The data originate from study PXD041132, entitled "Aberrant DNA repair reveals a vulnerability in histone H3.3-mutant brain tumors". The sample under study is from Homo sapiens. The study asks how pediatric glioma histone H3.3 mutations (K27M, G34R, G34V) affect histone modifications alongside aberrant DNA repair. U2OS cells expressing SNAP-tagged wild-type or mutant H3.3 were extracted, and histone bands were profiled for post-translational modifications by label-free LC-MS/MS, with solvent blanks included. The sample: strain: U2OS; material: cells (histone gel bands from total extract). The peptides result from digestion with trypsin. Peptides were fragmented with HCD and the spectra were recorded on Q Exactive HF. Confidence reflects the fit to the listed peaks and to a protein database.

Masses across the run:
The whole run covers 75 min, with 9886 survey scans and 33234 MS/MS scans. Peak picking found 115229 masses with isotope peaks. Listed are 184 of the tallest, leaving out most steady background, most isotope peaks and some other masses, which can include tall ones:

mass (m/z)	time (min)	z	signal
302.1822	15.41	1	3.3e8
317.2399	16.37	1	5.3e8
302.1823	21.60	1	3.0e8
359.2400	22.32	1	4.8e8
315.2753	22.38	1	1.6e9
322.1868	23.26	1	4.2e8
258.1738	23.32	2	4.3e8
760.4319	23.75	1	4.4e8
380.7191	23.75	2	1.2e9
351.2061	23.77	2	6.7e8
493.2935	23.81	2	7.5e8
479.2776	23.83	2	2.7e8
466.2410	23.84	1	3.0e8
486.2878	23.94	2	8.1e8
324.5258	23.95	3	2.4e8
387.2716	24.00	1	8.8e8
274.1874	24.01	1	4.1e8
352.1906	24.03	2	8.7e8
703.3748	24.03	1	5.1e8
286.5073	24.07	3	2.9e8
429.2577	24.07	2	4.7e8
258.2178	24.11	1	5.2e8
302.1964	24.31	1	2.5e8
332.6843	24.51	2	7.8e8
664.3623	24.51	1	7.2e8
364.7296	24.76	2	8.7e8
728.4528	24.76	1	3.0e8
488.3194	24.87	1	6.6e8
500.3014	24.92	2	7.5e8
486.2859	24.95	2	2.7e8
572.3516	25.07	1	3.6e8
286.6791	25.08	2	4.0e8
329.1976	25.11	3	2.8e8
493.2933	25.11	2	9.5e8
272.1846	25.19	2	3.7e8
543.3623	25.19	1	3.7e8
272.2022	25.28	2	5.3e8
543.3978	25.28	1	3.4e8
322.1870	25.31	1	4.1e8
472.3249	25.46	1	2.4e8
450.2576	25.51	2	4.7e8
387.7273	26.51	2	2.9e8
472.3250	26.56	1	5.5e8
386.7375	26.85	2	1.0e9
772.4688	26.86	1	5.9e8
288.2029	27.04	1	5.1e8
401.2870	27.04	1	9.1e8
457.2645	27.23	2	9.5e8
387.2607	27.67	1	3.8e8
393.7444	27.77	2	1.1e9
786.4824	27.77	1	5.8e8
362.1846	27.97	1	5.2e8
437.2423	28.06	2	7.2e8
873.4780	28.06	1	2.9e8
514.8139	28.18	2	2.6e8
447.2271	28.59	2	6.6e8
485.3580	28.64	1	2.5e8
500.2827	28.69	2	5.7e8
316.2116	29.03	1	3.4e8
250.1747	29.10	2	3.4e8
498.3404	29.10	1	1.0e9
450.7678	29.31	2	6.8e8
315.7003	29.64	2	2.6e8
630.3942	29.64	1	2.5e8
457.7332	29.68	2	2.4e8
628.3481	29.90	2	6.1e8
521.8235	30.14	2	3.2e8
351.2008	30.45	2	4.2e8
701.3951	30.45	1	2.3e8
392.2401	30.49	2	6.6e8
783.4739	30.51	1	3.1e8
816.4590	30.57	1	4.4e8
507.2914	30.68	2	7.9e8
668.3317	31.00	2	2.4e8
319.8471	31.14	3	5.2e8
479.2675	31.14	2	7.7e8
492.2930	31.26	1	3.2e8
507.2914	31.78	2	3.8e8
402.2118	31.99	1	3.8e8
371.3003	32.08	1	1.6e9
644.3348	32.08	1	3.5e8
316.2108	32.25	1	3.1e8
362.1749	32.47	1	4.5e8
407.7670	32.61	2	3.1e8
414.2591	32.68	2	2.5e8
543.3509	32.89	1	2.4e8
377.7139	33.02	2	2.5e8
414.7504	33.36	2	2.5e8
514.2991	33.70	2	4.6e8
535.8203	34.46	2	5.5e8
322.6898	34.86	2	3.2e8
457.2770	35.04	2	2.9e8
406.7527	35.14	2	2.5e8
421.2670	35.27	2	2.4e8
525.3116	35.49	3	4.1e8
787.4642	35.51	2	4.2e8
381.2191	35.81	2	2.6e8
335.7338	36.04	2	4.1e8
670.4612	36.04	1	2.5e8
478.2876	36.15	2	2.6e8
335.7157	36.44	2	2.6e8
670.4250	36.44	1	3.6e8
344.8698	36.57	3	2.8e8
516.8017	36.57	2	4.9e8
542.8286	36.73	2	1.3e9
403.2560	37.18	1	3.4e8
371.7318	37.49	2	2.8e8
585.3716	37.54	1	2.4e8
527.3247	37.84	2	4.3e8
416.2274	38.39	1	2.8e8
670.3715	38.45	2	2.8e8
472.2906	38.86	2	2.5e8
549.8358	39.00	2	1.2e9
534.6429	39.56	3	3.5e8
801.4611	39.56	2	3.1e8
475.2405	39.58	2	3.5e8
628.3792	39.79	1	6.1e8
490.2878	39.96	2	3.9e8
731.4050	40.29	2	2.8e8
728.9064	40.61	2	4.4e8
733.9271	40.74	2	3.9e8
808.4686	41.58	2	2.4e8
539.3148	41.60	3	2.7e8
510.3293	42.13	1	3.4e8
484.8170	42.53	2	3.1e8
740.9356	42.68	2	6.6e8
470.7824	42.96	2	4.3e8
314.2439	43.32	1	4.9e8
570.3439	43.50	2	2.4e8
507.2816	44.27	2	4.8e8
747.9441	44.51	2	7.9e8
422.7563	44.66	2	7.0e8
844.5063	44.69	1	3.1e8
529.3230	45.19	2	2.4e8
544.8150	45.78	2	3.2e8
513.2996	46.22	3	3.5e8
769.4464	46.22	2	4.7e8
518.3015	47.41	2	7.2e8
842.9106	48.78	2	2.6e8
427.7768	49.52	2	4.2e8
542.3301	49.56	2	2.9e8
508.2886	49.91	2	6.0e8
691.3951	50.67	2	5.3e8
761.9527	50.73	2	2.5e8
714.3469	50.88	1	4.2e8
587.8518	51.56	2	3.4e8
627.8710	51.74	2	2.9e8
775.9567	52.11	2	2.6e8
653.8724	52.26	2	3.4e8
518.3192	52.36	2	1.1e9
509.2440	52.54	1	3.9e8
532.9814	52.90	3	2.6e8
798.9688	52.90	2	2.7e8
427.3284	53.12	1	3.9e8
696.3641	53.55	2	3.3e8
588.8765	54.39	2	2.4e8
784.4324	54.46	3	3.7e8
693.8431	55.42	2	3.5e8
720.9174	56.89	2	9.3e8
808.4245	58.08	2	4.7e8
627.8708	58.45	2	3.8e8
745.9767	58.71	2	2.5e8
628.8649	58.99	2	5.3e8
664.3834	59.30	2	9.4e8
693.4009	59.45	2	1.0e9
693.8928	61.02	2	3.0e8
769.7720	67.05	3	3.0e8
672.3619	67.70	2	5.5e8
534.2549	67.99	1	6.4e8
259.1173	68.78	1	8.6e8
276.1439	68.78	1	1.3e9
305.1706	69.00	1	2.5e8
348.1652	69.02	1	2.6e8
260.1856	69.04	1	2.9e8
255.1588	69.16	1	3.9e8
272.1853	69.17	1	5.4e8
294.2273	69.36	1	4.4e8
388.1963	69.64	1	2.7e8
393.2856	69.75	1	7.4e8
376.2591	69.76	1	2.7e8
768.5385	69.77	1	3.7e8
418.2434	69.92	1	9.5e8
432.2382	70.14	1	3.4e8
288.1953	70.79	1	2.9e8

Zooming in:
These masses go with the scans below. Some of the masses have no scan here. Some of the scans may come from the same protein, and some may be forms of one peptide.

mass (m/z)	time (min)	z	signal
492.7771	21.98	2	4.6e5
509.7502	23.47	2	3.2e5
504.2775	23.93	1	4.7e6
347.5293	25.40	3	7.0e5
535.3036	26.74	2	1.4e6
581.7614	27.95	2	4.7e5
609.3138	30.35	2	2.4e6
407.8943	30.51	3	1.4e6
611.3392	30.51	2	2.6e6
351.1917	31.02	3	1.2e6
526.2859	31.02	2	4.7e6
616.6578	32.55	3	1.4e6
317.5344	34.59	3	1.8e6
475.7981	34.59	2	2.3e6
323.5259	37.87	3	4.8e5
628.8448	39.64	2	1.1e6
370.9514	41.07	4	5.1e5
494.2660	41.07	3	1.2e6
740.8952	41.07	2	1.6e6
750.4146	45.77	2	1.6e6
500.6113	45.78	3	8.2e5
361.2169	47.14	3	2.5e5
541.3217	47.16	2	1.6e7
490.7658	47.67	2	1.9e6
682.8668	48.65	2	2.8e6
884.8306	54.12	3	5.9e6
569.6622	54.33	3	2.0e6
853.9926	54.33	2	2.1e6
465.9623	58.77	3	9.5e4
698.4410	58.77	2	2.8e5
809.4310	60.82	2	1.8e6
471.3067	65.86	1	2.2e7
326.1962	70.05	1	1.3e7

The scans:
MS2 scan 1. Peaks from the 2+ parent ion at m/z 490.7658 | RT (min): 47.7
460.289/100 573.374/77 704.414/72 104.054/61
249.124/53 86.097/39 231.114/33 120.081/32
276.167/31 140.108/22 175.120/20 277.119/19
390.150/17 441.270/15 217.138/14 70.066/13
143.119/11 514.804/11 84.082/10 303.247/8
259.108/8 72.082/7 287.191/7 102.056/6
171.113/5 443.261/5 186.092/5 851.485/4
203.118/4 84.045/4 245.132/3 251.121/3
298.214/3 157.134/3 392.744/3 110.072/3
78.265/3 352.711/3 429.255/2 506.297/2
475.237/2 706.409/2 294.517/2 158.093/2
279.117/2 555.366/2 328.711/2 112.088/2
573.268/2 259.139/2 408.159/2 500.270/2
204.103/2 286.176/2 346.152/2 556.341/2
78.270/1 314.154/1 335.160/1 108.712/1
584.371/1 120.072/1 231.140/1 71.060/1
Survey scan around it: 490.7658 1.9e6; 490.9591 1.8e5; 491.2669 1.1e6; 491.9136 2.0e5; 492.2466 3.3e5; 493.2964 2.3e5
Top candidate: EFMIK(+56.03)TR [high]
Matched peaks:
  84.045 imm. E-H2O
  86.097 imm. L/I
  102.056 a1+
  104.054 imm. M
  112.088 imm. R-NH3
  120.081 imm. F
  158.093 y1-NH3+
  175.120 y1+
  217.138 internal-MI-CO
  245.132 internal-MI
  249.124 a2+
  251.121 internal-FM-CO
  259.108 b2-H2O+
  259.139 y2-NH3+
  276.167 y2+
  277.119 b2+
  279.117 internal-FM
  286.176 internal-K(+56.03)T
  287.191 y4++
  298.214 internal-IK(+56.03)
  352.711 y5++
  390.150 b3-H2O+
  408.159 b3+
  429.255 internal-MIK(+56.03)
  443.261 y3-NH3+
  460.289 y3+
  555.366 y4-H2O+
  556.341 y4-NH3+
  573.374 y4+
  704.414 y5+
  851.485 y6+

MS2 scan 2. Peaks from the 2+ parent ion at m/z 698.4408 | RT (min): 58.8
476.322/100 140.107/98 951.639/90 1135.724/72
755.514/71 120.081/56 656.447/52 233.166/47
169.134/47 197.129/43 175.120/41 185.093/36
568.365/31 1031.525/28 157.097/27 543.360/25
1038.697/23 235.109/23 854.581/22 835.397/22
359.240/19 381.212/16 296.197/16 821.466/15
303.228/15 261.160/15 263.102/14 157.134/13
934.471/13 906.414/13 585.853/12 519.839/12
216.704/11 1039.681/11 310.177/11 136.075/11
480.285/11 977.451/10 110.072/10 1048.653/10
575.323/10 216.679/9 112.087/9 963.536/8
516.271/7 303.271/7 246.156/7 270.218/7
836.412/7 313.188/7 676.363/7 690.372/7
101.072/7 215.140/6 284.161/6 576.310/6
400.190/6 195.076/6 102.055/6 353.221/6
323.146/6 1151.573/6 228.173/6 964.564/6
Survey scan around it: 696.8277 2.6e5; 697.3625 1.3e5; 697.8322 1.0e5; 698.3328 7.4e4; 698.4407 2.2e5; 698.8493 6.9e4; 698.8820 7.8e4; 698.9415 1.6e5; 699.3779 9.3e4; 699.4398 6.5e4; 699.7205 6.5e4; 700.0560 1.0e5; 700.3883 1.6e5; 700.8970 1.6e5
Top candidate: FLPSPVVIK(+56.03)K(+56.03)R [high]
Matched peaks:
  112.087 imm. R-NH3
  120.081 imm. F
  157.097 internal-PS-CO
  169.134 internal-PV-CO
  175.120 y1+
  185.093 internal-PS
  197.129 internal-PV
  233.166 a2+
  261.160 b2+
  284.161 internal-SPV
  296.197 internal-PVV
  359.240 y2+
  381.212 internal-PSPV
  476.322 y7++
  480.285 internal-PSPVV
  519.839 y8++
  543.360 y3+
  568.365 y9++
  656.447 y4+
  755.514 y5+
  854.581 y6+
  951.639 y7+
  1135.724 y9+

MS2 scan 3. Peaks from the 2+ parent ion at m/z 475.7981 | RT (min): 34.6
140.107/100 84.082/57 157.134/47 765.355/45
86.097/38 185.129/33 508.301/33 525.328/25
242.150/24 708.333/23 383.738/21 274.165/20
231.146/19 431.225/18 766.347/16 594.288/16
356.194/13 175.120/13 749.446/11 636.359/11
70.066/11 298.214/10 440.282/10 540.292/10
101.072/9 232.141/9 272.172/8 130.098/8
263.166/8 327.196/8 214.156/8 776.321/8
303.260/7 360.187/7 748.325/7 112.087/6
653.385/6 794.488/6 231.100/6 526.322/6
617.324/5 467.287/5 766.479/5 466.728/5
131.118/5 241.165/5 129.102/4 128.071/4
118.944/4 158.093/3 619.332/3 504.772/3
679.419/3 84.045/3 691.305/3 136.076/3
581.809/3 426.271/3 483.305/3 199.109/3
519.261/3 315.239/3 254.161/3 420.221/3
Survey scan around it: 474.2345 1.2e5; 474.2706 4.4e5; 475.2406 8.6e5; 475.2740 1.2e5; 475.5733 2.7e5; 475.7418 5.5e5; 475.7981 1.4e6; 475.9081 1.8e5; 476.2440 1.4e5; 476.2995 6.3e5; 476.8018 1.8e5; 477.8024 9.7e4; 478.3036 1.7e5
Top candidate: ALLQPRPR [very high]
Matched peaks:
  70.066 imm. P
  84.045 imm. Q-NH3
  86.097 imm. L/I
  101.072 imm. Q
  112.087 imm. R-NH3
  157.134 a2+
  158.093 y1-NH3+
  175.120 y1+
  185.129 b2+
  254.161 y2-H2O+
  263.166 y4++
  272.172 y2+
  298.214 b3+
  327.196 y5++
  383.738 y6++
  426.271 b4+
  440.282 y7++
  467.287 precursor-NH3++
  508.301 y4-NH3+
  525.328 y4+
  636.359 y5-NH3+
  653.385 y5+
  679.419 b6+
  749.446 y6-NH3+

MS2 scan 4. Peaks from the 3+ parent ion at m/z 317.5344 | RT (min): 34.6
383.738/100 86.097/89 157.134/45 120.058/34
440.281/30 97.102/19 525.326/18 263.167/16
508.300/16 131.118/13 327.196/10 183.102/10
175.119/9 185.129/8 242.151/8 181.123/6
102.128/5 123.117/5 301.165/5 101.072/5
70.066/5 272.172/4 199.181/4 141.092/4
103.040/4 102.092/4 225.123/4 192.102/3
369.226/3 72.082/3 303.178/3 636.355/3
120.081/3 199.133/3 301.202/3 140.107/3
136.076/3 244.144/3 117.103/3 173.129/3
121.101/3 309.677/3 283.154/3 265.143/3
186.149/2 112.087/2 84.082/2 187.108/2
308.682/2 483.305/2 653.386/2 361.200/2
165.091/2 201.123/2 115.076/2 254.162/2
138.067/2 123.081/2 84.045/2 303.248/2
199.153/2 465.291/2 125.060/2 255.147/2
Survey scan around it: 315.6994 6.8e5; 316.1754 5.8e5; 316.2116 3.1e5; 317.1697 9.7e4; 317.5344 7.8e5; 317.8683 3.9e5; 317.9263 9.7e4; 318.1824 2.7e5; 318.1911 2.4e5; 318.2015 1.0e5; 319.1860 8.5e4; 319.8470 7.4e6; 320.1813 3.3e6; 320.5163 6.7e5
The same neutral mass as scan 3, at another charge and at about the same time. The peaks in common include scan 3's y1+, y2+, y4+, y4++, y5+, y5++, y6++ and y7++.
Top candidate: ALLQPRPR [very high]
Matched peaks:
  70.066 imm. P
  84.045 imm. Q-NH3
  86.097 imm. L/I
  101.072 imm. Q
  112.087 imm. R-NH3
  157.134 a2+
  175.119 y1+
  185.129 b2+
  242.151 internal-LQ
  254.162 y2-H2O+
  255.147 y2-NH3+
  263.167 y4++
  272.172 y2+
  327.196 y5++
  383.738 y6++
  440.281 y7++
  508.300 y4-NH3+
  525.326 y4+
  636.355 y5-NH3+
  653.386 y5+

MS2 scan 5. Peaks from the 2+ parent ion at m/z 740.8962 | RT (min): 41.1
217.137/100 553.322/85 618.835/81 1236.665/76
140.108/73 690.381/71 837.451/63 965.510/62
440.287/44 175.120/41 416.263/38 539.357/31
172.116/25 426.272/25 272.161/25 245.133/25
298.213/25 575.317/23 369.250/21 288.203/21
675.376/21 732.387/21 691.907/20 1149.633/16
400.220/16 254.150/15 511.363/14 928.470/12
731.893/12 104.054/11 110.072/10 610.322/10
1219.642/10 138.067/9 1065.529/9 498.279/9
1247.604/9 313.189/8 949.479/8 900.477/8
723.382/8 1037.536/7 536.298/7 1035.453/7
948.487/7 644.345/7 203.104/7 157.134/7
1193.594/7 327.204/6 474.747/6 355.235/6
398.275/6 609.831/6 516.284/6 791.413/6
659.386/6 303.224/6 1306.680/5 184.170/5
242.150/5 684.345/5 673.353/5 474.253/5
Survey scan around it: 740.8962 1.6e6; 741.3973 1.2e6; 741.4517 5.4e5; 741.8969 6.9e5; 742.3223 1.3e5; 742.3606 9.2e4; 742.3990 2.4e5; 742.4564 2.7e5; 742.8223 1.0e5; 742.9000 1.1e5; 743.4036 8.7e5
Top candidate: MISK(+56.03)QFHHQLR [high]
Matched peaks:
  104.054 imm. M
  110.072 imm. H
  175.120 y1+
  217.137 a2+
  242.150 internal-QL
  245.133 b2+
  254.150 internal-SK(+56.03)-H2O
  272.161 internal-SK(+56.03)
  288.203 y2+
  313.189 internal-K(+56.03)Q
  400.220 internal-SK(+56.03)Q
  416.263 y3+
  474.747 y7-NH3++
  498.279 b4-H2O+
  516.284 b4+
  536.298 y4-NH3+
  553.322 y4+
  575.317 y8++
  609.831 y9-H2O++
  610.322 y9-NH3++
  618.835 y9++
  644.345 b5+
  673.353 y5-NH3+
  675.376 y10++
  690.381 y5+
  731.893 precursor-H2O++
  732.387 precursor-NH3++
  791.413 b6+
  837.451 y6+
  900.477 a7+
  928.470 b7+
  948.487 y7-NH3+
  965.510 y7+
  1037.536 a8+
  1065.529 b8+
  1149.633 y8+
  1193.594 b9+
  1219.642 y9-NH3+
  1236.665 y9+
  1306.680 b10+

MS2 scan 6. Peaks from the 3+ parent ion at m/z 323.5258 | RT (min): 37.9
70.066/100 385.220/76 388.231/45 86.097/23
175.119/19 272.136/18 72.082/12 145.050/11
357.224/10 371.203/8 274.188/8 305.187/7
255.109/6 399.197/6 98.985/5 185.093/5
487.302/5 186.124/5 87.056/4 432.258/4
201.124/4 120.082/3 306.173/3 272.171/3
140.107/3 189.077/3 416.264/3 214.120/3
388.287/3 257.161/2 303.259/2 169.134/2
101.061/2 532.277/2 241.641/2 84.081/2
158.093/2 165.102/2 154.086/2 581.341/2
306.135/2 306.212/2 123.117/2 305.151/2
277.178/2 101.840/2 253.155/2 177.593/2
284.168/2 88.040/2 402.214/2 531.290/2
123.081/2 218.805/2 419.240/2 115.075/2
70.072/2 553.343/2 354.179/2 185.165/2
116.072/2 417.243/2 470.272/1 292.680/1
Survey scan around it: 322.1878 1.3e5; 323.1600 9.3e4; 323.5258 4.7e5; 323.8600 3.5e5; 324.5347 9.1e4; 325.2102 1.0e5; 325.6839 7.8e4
Top candidate: DRLPVNVR [very high]
Matched peaks:
  70.066 imm. P
  72.082 imm. V
  86.097 imm. L/I
  87.056 imm. N
  88.040 a1+
  158.093 y1-NH3+
  175.119 y1+
  186.124 internal-VN-CO
  214.120 internal-VN
  241.641 b4++
  255.109 b2-NH3+
  257.161 y2-NH3+
  272.136 b2+
  274.188 y2+
  284.168 y5-NH3++
  292.680 y5++
  357.224 a3+
  371.203 y3-NH3+
  385.220 b3+
  388.231 y3+
  470.272 y4-NH3+
  487.302 y4+
  553.343 a5+
  581.341 b5+

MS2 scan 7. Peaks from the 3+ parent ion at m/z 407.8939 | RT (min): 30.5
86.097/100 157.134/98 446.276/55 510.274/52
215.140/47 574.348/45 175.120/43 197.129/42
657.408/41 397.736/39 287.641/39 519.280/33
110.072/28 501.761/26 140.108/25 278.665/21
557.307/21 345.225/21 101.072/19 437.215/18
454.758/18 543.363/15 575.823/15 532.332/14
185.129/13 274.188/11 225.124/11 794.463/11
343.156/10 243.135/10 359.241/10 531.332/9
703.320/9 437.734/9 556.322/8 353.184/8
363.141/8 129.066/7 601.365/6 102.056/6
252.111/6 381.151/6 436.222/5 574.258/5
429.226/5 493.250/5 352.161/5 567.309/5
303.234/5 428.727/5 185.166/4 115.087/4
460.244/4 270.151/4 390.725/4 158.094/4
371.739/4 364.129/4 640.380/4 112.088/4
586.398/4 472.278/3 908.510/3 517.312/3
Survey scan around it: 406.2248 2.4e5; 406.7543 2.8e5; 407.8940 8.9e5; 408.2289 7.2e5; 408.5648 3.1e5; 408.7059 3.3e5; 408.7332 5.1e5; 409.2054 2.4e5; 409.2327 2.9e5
Top candidate: AIENHNK(+56.03)K(+56.03)R [high]
Matched peaks:
  86.097 imm. L/I
  102.056 imm. E
  110.072 imm. H
  112.088 imm. R-NH3
  157.134 a2+
  158.094 y1-NH3+
  175.120 y1+
  185.129 b2+
  215.140 internal-IE-CO
  225.124 internal-IE-H2O
  243.135 internal-IE
  252.111 internal-NH
  359.241 y2+
  363.141 internal-ENH-H2O
  381.151 internal-ENH
  397.736 y5++
  454.758 y6++
  510.274 y7-H2O++
  519.280 y7++
  543.363 y3+
  567.309 y8-NH3++
  575.823 y8++
  640.380 y4-NH3+
  657.408 y4+
  794.463 y5+
  908.510 y6+

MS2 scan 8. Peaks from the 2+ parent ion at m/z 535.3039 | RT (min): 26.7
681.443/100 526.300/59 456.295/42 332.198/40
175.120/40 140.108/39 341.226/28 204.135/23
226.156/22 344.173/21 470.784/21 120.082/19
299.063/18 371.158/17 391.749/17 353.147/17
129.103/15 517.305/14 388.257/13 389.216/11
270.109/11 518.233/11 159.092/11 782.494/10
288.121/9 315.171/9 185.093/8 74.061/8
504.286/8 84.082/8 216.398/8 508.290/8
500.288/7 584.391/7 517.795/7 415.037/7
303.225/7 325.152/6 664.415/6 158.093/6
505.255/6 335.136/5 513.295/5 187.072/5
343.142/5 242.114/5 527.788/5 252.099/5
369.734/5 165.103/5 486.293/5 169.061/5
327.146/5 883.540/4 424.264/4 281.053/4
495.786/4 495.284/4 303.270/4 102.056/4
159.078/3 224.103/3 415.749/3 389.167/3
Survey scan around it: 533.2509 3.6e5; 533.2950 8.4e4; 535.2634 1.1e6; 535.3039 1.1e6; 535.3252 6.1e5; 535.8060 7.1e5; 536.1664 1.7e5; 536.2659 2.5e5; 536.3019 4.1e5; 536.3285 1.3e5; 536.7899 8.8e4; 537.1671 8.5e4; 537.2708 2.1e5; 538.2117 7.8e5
Top candidate: EGTTPKPK(+56.03)R [high]
Matched peaks:
  74.061 imm. T
  84.082 imm. K-NH3
  102.056 a1+
  158.093 y1-NH3+
  159.078 a2+
  169.061 b2-H2O+
  175.120 y1+
  187.072 b2+
  226.156 internal-PK
  270.109 b3-H2O+
  288.121 b3+
  341.226 y5++
  371.158 b4-H2O+
  389.167 b4+
  391.749 y6++
  456.295 y3+
  470.784 y8++
  526.300 precursor-H2O++
  584.391 y4+
  664.415 y5-NH3+
  681.443 y5+
  782.494 y6+
  883.540 y7+

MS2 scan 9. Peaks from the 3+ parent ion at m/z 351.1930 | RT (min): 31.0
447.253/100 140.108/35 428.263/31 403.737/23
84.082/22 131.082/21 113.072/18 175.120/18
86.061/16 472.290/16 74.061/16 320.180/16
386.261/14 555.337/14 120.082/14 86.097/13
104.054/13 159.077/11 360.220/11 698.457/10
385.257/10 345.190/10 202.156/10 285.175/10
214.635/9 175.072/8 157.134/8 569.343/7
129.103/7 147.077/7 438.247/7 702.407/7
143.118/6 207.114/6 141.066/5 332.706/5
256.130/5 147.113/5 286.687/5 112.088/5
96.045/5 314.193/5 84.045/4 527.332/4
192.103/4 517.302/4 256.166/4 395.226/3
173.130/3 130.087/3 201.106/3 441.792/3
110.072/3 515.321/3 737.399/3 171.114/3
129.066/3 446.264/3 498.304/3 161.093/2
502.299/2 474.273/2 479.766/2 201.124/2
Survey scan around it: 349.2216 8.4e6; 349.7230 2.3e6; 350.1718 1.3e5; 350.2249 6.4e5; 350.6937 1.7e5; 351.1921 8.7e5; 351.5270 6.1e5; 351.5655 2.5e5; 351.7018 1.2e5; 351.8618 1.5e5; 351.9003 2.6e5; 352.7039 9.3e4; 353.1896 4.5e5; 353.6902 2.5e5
Top candidate: GTSSFGK(+56.03)RR [high]
Matched peaks:
  74.061 imm. T
  112.088 imm. R-NH3
  120.082 imm. F
  131.082 a2+
  141.066 b2-H2O+
  159.077 b2+
  175.120 y1+
  286.687 y4++
  314.193 y2-NH3+
  345.190 precursor-H2O+++
  360.220 y5++
  395.226 y6-NH3++
  403.737 y6++
  438.247 y7-H2O++
  447.253 y7++
  555.337 y4-NH3+
  702.407 y5-NH3+

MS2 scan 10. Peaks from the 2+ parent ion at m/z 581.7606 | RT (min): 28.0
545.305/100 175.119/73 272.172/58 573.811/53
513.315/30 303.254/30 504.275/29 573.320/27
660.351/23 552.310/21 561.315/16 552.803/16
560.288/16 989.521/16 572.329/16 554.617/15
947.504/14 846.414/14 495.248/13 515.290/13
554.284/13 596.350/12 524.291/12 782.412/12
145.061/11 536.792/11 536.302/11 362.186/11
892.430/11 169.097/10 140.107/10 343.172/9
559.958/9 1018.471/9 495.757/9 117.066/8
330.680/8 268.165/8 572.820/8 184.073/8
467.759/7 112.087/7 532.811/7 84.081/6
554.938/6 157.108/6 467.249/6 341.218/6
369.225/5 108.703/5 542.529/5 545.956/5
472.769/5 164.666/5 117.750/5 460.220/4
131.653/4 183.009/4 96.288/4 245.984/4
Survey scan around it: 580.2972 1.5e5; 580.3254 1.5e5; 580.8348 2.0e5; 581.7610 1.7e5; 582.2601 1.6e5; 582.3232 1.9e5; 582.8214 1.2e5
Top candidate: GSGDGEM(+15.99)GK(+56.03)PR [high]
Matched peaks:
  112.087 imm. R-NH3
  117.066 a2+
  145.061 b2+
  157.108 y1-H2O+
  175.119 y1+
  184.073 b3-H2O+
  272.172 y2+
  330.680 y5++
  513.315 y4+
  596.350 y5-CH4SO+
  660.351 y5+
  782.412 y7-CH4SO+
  846.414 y7+
  1018.471 y9+

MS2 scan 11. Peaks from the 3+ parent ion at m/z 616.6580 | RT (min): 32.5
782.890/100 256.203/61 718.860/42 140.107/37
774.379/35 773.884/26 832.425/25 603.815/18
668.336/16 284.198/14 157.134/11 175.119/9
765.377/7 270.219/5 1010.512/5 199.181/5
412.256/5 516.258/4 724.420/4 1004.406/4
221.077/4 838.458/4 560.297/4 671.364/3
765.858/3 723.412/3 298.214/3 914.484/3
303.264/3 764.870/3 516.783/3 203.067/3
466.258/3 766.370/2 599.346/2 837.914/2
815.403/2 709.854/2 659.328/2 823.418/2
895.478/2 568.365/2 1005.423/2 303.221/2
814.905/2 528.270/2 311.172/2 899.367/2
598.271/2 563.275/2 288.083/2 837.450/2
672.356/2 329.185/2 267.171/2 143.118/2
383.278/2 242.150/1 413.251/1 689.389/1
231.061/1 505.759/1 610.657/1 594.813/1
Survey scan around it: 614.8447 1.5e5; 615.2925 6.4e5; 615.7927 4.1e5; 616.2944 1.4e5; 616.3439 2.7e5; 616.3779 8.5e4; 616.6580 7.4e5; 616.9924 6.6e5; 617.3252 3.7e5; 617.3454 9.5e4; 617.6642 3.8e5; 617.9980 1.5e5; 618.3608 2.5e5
Top candidate: K(+56.03)VQTESSTGSVGSNRVR [high]
Matched peaks:
  157.134 a1+
  175.119 y1+
  256.203 a2+
  267.171 b2-NH3+
  284.198 b2+
  311.172 internal-VQT-H2O
  329.185 internal-VQT
  412.256 b3+
  466.258 y9++
  516.783 y10++
  560.297 y11++
  594.813 y12-H2O++
  603.815 y12++
  610.657 precursor-H2O+++
  659.328 y13-H2O++
  668.336 y13++
  671.364 y6-NH3+
  718.860 y14++
  773.884 y15-H2O++
  774.379 y15-NH3++
  782.890 y15++
  823.418 y16-H2O++
  832.425 y16++
  914.484 y9-NH3+

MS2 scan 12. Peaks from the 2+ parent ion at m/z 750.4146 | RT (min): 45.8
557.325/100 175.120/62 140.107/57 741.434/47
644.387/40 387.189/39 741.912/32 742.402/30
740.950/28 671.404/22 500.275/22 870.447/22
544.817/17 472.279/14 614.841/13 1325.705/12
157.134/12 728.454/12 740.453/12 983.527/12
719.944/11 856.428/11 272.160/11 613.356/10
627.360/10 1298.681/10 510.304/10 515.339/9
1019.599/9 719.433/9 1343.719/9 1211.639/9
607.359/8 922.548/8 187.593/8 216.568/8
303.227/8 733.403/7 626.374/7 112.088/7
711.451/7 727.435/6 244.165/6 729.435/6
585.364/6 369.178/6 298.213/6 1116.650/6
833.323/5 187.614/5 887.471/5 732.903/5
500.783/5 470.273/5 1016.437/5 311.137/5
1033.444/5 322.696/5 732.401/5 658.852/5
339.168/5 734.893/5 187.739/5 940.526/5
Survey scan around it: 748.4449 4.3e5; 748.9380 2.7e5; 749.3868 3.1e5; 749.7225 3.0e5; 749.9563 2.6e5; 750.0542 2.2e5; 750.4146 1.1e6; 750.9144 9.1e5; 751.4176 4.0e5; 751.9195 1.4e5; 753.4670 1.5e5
Top candidate: K(+56.03)SDLIQDEALRR [high]
Matched peaks:
  112.088 imm. R-NH3
  157.134 a1+
  175.120 y1+
  244.165 a2+
  272.160 b2+
  369.178 b3-H2O+
  387.189 b3+
  470.273 internal-EALR
  472.279 a4+
  500.275 b4+
  500.783 y8++
  515.339 y4+
  557.325 y9++
  585.364 a5+
  613.356 b5+
  614.841 y10++
  626.374 y5-H2O+
  627.360 y5-NH3+
  644.387 y5+
  741.912 precursor-NH3++
  856.428 b7+
  870.447 y7-NH3+
  887.471 y7+
  983.527 y8-NH3+
  1211.639 y10-NH3+
  1298.681 y11-NH3+
  1325.705 b11+

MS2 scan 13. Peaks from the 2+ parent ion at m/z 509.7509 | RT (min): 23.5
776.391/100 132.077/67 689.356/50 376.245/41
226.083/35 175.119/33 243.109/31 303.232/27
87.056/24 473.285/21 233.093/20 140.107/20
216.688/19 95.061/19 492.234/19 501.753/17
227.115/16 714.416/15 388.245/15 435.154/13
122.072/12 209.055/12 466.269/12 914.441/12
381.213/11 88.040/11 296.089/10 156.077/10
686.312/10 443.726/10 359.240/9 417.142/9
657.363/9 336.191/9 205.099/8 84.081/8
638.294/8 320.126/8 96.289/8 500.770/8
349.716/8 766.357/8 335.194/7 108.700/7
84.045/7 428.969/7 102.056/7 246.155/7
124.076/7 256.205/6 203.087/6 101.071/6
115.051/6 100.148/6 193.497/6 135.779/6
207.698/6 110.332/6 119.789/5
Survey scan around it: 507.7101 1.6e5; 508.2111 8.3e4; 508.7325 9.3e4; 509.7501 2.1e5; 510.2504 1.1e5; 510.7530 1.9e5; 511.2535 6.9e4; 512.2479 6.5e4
Top candidate: NQSSENK(+56.03)R [high]
Matched peaks:
  84.045 imm. E-H2O
  87.056 a1+
  101.071 imm. Q
  102.056 imm. E
  175.119 y1+
  226.083 b2-NH3+
  243.109 b2+
  359.240 y2+
  443.726 y7-H2O++
  473.285 y3+
  689.356 y5+
  776.391 y6+

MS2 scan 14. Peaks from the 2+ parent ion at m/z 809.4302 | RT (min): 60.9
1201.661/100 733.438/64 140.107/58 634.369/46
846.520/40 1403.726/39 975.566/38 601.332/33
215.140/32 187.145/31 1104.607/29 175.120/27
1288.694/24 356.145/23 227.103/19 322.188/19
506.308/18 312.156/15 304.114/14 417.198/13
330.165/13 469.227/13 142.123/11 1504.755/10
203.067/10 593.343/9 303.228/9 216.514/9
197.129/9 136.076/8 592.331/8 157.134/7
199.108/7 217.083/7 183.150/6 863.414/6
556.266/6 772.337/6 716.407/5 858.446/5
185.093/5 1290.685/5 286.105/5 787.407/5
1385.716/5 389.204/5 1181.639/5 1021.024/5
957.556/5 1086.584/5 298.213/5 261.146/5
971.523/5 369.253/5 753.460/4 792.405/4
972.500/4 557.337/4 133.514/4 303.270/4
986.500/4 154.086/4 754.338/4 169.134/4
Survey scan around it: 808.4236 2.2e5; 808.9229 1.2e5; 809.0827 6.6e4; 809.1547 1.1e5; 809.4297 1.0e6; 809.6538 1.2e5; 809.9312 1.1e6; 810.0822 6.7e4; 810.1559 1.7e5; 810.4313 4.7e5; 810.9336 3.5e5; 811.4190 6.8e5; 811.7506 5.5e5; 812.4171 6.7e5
Top candidate: ITDSPEEIVQK(+56.03)FR [high]
Matched peaks:
  175.120 y1+
  185.093 internal-SP
  187.145 a2+
  197.129 b2-H2O+
  199.108 internal-PE-CO
  203.067 internal-DS
  215.140 b2+
  217.083 internal-TD
  227.103 internal-PE
  286.105 internal-TDS-H2O
  304.114 internal-TDS
  312.156 b3-H2O+
  322.188 y2+
  330.165 b3+
  356.145 internal-PEE
  389.204 a4+
  417.198 b4+
  469.227 internal-PEEI
  506.308 y3+
  592.331 y9-H2O++
  601.332 y9++
  634.369 y4+
  716.407 y5-NH3+
  733.438 y5+
  772.337 b7+
  846.520 y6+
  957.556 y7-H2O+
  975.566 y7+
  1104.607 y8+
  1201.661 y9+
  1288.694 y10+
  1385.716 y11-H2O+
  1403.726 y11+
  1504.755 y12+

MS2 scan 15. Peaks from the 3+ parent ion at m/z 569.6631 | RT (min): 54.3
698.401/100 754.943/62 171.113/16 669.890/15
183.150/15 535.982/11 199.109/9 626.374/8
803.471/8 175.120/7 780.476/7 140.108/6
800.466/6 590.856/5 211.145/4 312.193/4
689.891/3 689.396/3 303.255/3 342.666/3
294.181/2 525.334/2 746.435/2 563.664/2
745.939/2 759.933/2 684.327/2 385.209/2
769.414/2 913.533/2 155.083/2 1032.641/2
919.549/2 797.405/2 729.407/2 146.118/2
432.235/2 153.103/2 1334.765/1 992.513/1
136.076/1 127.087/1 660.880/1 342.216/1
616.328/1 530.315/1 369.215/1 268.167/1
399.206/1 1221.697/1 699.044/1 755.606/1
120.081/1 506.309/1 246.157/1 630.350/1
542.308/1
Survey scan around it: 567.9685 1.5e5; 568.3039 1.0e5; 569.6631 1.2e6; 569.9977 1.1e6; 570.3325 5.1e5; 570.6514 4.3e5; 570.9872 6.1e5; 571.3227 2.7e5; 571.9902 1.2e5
Top candidate: TPLGSAMLRPNPILAR [very high]
Matched peaks:
  171.113 a2+
  175.120 y1+
  183.150 internal-PL-CO
  199.109 b2+
  211.145 internal-PL
  246.157 y2+
  268.167 internal-PLG
  294.181 b3-H2O+
  312.193 b3+
  342.216 y6++
  369.215 b4+
  525.334 y9++
  535.982 y15+++
  563.664 precursor-H2O+++
  590.856 y10++
  626.374 y11++
  660.880 y12-H2O++
  669.890 y12++
  689.396 y13-H2O++
  689.891 y13-NH3++
  698.401 y13++
  745.939 y14-H2O++
  746.435 y14-NH3++
  754.943 y14++
  780.476 y7+
  803.471 y15++
  919.549 y8-NH3+
  1032.641 y9-NH3+

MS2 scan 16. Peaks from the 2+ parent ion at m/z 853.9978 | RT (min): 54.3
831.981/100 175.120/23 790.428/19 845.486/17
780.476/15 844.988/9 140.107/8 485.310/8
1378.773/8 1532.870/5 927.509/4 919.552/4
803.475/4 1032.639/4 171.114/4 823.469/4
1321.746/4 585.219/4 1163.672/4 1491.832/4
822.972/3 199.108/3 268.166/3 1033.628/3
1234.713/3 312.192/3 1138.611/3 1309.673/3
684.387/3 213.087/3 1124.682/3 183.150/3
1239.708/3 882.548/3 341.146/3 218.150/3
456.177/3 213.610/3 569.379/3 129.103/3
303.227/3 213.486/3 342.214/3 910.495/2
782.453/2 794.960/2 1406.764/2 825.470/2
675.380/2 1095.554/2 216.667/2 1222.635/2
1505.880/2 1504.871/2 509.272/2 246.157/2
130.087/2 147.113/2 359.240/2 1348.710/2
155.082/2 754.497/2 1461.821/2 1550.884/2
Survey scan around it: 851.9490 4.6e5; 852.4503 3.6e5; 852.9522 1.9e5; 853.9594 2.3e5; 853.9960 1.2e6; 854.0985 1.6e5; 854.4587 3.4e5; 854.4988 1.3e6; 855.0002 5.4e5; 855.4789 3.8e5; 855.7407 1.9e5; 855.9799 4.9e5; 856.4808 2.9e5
The same neutral mass as scan 15, at another charge and at about the same time. The peaks in common include that scan's b2+, b3+, y1+, y2+, y7+ and y15++.
Top candidate: TPLGSAMLRPNPILAR [high]
Matched peaks:
  171.114 a2+
  175.120 y1+
  199.108 b2+
  246.157 y2+
  268.166 internal-PLG
  312.192 b3+
  342.214 y3-NH3+
  359.240 y3+
  509.272 b6-H2O+
  569.379 y5+
  780.476 y7+
  794.960 y15-NH3++
  803.475 y15++
  844.988 precursor-H2O++
  845.486 precursor-NH3++
  910.495 b9-NH3+
  919.552 y8-NH3+
  927.509 b9+
  1032.639 y9-NH3+
  1138.611 b11+
  1163.672 y10-NH3+
  1234.713 y11-NH3+
  1321.746 y12-NH3+
  1378.773 y13-NH3+
  1461.821 b14+
  1504.871 a15+
  1505.880 a15+ isotope
  1532.870 b15+

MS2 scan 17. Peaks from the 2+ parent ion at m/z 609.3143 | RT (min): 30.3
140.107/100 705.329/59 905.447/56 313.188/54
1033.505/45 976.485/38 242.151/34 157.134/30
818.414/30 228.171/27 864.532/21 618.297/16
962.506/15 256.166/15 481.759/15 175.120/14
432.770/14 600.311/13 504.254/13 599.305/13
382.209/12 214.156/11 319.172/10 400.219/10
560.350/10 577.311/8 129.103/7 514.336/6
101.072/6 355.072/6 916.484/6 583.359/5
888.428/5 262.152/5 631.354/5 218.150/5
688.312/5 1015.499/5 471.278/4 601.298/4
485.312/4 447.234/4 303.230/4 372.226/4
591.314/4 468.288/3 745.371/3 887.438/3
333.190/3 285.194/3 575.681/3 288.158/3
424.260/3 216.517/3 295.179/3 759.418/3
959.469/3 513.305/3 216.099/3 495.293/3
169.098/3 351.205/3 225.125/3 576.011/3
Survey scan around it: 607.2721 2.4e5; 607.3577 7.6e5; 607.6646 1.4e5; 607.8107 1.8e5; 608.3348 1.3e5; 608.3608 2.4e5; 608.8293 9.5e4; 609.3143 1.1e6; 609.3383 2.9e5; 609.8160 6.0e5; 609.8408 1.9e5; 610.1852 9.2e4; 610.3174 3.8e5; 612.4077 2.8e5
Top candidate: K(+56.03)GASLSNGQGSR [moderate] / (+56.03)-KGASLSNGQGSR [very low]
The site of the modification is ambiguous.
Matched peaks for the leading candidate:
  101.072 imm. Q
  157.134 a1+
  175.120 y1+
  214.156 a2+
  216.099 internal-GAS
  225.125 b2-NH3+
  242.151 b2+
  262.152 y2+
  285.194 a3+
  288.158 internal-SLS
  295.179 b3-H2O+
  313.188 b3+
  319.172 y3+
  372.226 a4+
  382.209 b4-H2O+
  400.219 b4+
  447.234 y4+
  485.312 a5+
  495.293 b5-H2O+
  504.254 y5+
  513.305 b5+
  600.311 precursor-H2O++
  618.297 y6+
  705.329 y7+
  818.414 y8+
  887.438 y9-H2O+
  888.428 y9-NH3+
  905.447 y9+
  976.485 y10+
  1015.499 y11-H2O+
  1033.505 y11+

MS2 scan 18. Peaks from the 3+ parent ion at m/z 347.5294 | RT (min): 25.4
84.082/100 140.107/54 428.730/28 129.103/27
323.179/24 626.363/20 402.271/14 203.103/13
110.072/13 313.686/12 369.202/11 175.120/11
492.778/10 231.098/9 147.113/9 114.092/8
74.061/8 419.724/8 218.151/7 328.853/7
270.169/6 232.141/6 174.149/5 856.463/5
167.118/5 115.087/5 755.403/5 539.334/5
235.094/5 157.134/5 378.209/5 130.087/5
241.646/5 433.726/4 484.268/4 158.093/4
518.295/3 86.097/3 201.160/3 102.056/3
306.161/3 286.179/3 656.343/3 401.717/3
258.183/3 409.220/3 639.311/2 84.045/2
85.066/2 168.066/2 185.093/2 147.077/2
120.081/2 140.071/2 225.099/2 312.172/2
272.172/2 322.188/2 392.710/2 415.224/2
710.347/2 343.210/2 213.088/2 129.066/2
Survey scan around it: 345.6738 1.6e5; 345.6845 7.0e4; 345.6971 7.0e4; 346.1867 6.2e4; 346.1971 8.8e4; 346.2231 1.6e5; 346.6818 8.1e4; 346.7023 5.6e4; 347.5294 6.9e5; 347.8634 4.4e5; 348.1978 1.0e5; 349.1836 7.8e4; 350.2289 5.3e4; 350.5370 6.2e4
Top candidate: K(+56.03)TESHK(+56.03)AK [moderate] / (+56.03)-KTESHK(+56.03)AK [very low]
The site of the modification is ambiguous.
Matched peaks for the leading candidate:
  74.061 y1++
  84.045 imm. E-H2O
  84.082 imm. K-NH3
  102.056 imm. E
  110.072 imm. H
  129.103 y1-H2O+
  130.087 y1-NH3+
  147.113 y1+
  157.134 a1+
  218.151 y2+
  258.183 a2+
  270.169 y4++
  286.179 b2+
  313.686 y5++
  369.202 y6-H2O++
  378.209 y6++
  402.271 y3+
  409.220 internal-SHK(+56.03)
  415.224 b3+
  419.724 y7-H2O++
  428.730 y7++
  539.334 y4+
  626.363 y5+
  639.311 b5+
  755.403 y6+
  856.463 y7+

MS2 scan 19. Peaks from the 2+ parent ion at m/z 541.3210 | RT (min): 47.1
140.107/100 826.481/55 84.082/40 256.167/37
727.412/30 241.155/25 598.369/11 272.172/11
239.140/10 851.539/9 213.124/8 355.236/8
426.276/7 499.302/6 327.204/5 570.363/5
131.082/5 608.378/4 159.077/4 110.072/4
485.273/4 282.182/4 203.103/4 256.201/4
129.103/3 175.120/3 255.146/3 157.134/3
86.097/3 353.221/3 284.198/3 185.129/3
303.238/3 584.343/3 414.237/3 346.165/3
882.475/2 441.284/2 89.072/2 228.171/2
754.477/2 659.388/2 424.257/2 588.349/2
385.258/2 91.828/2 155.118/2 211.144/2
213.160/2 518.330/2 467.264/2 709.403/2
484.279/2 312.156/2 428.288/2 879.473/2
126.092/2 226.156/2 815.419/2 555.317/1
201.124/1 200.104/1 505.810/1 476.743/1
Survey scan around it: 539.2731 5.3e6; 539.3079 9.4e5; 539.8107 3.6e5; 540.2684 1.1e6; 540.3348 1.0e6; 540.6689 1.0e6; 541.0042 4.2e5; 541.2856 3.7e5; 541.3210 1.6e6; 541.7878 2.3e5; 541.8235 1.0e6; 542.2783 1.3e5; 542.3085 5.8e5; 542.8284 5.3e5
Top candidate: AK(+56.03)VEVNIPR [high]
Matched peaks:
  86.097 imm. L/I
  175.120 y1+
  228.171 a2+
  239.140 b2-NH3+
  255.146 y2-NH3+
  256.167 b2+
  272.172 y2+
  327.204 internal-VNI
  355.236 b3+
  385.258 y3+
  424.257 internal-VNIP
  484.279 b4+
  499.302 y4+
  505.810 y8++
  598.369 y5+
  709.403 y6-H2O+
  727.412 y6+
  826.481 y7+

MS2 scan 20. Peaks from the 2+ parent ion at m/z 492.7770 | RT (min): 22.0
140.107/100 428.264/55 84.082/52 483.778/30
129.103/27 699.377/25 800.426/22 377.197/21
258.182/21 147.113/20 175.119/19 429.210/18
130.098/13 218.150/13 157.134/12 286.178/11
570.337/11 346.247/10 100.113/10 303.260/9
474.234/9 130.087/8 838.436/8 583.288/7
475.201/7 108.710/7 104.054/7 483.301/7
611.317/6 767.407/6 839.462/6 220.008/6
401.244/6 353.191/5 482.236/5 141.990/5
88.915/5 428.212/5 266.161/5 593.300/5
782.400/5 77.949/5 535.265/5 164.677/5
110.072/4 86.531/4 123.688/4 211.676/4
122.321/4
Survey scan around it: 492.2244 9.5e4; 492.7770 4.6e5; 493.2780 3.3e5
Top candidate: K(+56.03)TESHKAK [high] / (+56.03)-KTESHKAK [very low]
The site of the modification is ambiguous.
Matched peaks for the leading candidate:
  84.082 imm. K-NH3
  110.072 imm. H
  129.103 y1-H2O+
  130.087 y1-NH3+
  147.113 y1+
  157.134 a1+
  218.150 y2+
  258.182 a2+
  286.178 b2+
  346.247 y3+
  353.191 internal-SHK
  482.236 internal-ESHK
  483.301 y4+
  483.778 precursor-H2O++
  570.337 y5+
  699.377 y6+
  767.407 b6+
  800.426 y7+
  838.436 b7+

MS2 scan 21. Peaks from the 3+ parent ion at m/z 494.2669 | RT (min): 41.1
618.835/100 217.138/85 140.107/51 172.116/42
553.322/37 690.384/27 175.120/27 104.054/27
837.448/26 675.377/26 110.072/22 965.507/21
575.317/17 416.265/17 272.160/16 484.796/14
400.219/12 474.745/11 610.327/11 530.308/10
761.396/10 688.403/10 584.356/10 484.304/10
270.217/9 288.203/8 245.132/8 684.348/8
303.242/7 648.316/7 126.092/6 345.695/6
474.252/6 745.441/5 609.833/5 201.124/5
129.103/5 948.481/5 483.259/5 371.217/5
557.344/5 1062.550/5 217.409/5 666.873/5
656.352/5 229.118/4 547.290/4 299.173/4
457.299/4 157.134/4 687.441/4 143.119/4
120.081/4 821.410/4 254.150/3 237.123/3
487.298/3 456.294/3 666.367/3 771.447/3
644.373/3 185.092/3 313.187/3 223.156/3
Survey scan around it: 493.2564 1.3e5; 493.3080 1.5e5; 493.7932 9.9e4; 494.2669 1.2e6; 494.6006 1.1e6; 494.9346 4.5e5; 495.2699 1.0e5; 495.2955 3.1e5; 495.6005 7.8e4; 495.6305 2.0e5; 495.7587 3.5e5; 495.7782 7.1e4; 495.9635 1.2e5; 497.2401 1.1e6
Same neutral mass as scan 5, in a different charge state and at about the same time. The peaks in common include that scan's y3+, y4+, y5+, y6+, y7+, y8++, y9++ and y10++.
Top candidate: MISK(+56.03)QFHHQLR [high]
Matched peaks:
  104.054 imm. M
  110.072 imm. H
  120.081 imm. F
  175.120 y1+
  201.124 internal-IS
  217.138 a2+
  245.132 b2+
  254.150 internal-SK(+56.03)-H2O
  272.160 internal-SK(+56.03)
  288.203 y2+
  313.187 internal-K(+56.03)Q
  345.695 y5++
  400.219 internal-SK(+56.03)Q
  416.265 y3+
  474.745 y7-NH3++
  483.259 y7++
  547.290 internal-SK(+56.03)QF
  553.322 y4+
  575.317 y8++
  609.833 y9-H2O++
  610.327 y9-NH3++
  618.835 y9++
  666.367 y10-H2O++
  666.873 y10-NH3++
  675.377 y10++
  690.384 y5+
  837.448 y6+
  948.481 y7-NH3+
  965.507 y7+

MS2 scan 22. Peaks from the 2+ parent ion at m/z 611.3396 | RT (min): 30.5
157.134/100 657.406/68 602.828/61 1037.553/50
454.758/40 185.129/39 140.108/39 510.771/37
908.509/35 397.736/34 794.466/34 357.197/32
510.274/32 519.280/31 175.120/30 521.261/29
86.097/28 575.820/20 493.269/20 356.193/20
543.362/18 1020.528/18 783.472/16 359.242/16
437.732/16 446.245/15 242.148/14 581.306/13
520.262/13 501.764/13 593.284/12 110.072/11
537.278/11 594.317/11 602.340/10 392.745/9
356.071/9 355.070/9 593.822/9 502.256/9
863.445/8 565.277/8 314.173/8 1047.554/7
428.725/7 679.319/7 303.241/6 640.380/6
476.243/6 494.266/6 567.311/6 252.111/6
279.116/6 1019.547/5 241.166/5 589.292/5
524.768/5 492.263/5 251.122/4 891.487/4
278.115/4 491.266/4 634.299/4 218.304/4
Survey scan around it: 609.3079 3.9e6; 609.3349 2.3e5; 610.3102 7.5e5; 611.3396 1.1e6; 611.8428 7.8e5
Same neutral mass as scan 7, at another charge and at about the same time. Shared peaks include that scan's y3+, y4+, y5+, y5++, y6+, y6++, y7++ and y8++.
Top candidate: AIENHNK(+56.03)K(+56.03)R [high]
Matched peaks:
  86.097 imm. L/I
  110.072 imm. H
  157.134 a2+
  175.120 y1+
  185.129 b2+
  252.111 internal-NH
  314.173 b3+
  359.242 y2+
  397.736 y5++
  446.245 y6-NH3++
  454.758 y6++
  510.274 y7-H2O++
  510.771 y7-NH3++
  519.280 y7++
  537.278 a5+
  543.362 y3+
  565.277 b5+
  567.311 y8-NH3++
  575.820 y8++
  602.340 precursor-H2O++
  602.828 precursor-NH3++
  640.380 y4-NH3+
  657.406 y4+
  679.319 b6+
  794.466 y5+
  863.445 b7+
  891.487 y6-NH3+
  908.509 y6+
  1019.547 y7-H2O+
  1020.528 y7-NH3+
  1037.553 y7+
  1047.554 b8+

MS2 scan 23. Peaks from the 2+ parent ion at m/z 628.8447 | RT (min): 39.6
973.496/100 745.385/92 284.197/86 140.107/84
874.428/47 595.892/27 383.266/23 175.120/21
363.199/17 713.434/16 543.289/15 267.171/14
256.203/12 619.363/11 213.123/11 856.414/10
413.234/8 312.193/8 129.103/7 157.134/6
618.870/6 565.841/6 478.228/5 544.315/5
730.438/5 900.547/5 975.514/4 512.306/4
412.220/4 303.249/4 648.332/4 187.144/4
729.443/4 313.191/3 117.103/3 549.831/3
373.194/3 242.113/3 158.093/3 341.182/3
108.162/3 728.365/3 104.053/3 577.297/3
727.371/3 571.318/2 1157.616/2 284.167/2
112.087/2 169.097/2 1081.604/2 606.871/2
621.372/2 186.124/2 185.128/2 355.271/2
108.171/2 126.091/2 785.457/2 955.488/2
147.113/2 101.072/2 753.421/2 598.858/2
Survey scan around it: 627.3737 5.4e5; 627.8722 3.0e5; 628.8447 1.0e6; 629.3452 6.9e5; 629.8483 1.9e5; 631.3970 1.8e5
Top candidate: VK(+56.03)VEPAVDTSR [high]
Matched peaks:
  112.087 imm. R-NH3
  158.093 y1-NH3+
  169.097 internal-PA
  175.120 y1+
  256.203 a2+
  267.171 b2-NH3+
  284.197 b2+
  355.271 a3+
  363.199 y3+
  373.194 y7++
  383.266 b3+
  478.228 y4+
  512.306 b4+
  577.297 y5+
  648.332 y6+
  727.371 y7-H2O+
  728.365 y7-NH3+
  745.385 y7+
  856.414 y8-H2O+
  874.428 y8+
  955.488 y9-H2O+
  973.496 y9+
  1157.616 y10+

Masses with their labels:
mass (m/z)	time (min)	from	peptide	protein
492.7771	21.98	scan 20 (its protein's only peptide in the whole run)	K(+56.03)TESHKAK (site uncertain)	H2AC20 (rests on one peptide)
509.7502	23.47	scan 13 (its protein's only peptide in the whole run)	NQSSENK(+56.03)R	ABHD16A (rests on one peptide)
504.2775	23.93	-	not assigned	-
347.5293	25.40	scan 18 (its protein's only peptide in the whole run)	K(+56.03)TESHK(+56.03)AK (site uncertain)	H2AC20 (rests on one peptide)
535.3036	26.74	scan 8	EGTTPKPK(+56.03)R	RPL37
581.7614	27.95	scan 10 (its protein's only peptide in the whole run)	GSGDGEM(+15.99)GK(+56.03)PR	GMDS (rests on one peptide)
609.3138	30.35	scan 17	K(+56.03)GASLSNGQGSR (site uncertain)	NCK2
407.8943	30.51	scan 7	AIENHNK(+56.03)K(+56.03)R	NSMCE2
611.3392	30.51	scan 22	AIENHNK(+56.03)K(+56.03)R	NSMCE2
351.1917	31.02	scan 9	GTSSFGK(+56.03)RR	RPL37
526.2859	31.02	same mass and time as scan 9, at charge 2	GTSSFGK(+56.03)RR	RPL37
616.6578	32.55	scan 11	K(+56.03)VQTESSTGSVGSNRVR	PELO
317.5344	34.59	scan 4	ALLQPRPR	NFKBIB
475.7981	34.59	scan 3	ALLQPRPR	NFKBIB
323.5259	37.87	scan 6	DRLPVNVR	AARSD1
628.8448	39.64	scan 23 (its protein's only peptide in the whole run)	VK(+56.03)VEPAVDTSR	FLNB (rests on one peptide)
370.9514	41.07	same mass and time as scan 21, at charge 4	MISK(+56.03)QFHHQLR	EIF3CL (or a close relative)
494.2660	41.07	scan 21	MISK(+56.03)QFHHQLR	EIF3CL (or a close relative)
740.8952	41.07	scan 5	MISK(+56.03)QFHHQLR	EIF3CL (or a close relative)
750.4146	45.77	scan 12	K(+56.03)SDLIQDEALRR	NSMCE2
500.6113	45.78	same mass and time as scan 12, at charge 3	K(+56.03)SDLIQDEALRR	NSMCE2
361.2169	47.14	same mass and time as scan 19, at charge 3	AK(+56.03)VEVNIPR	PELO
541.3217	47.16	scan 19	AK(+56.03)VEVNIPR	PELO
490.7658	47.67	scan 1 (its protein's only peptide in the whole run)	EFMIK(+56.03)TR	EFTUD2 (rests on one peptide)
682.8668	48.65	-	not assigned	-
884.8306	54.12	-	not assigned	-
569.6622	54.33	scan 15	TPLGSAMLRPNPILAR	NFKBIB
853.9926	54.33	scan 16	TPLGSAMLRPNPILAR	NFKBIB
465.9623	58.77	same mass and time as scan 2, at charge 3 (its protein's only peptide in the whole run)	FLPSPVVIK(+56.03)K(+56.03)R	CUL3 (rests on one peptide)
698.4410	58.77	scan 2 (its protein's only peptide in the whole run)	FLPSPVVIK(+56.03)K(+56.03)R	CUL3 (rests on one peptide)
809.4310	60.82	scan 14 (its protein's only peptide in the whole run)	ITDSPEEIVQK(+56.03)FR	WARS2 (rests on one peptide)
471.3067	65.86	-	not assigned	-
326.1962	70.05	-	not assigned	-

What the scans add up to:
- Scans 3, 4, 15 and 16: 2 peptides of NF-kappa-B inhibitor beta (NFKBIB, Q15653). These scans cover residues 145-152 and 276-291 of its 356 residues.
- Scans 7, 12 and 22: 2 peptides of E3 SUMO-protein ligase NSE2 (NSMCE2, Q96MF7). These scans cover residues 222-242 of its 247 residues.
- Scans 8 and 9: 2 peptides of Large ribosomal subunit protein eL37 (RPL37, P61927). These scans cover residues 4-12 and 80-88 of its 97 residues.
- Scans 11 and 19: 2 peptides of Protein pelota homolog (PELO, Q9BRX2). These scans cover residues 46-62 and 161-169 of its 385 residues.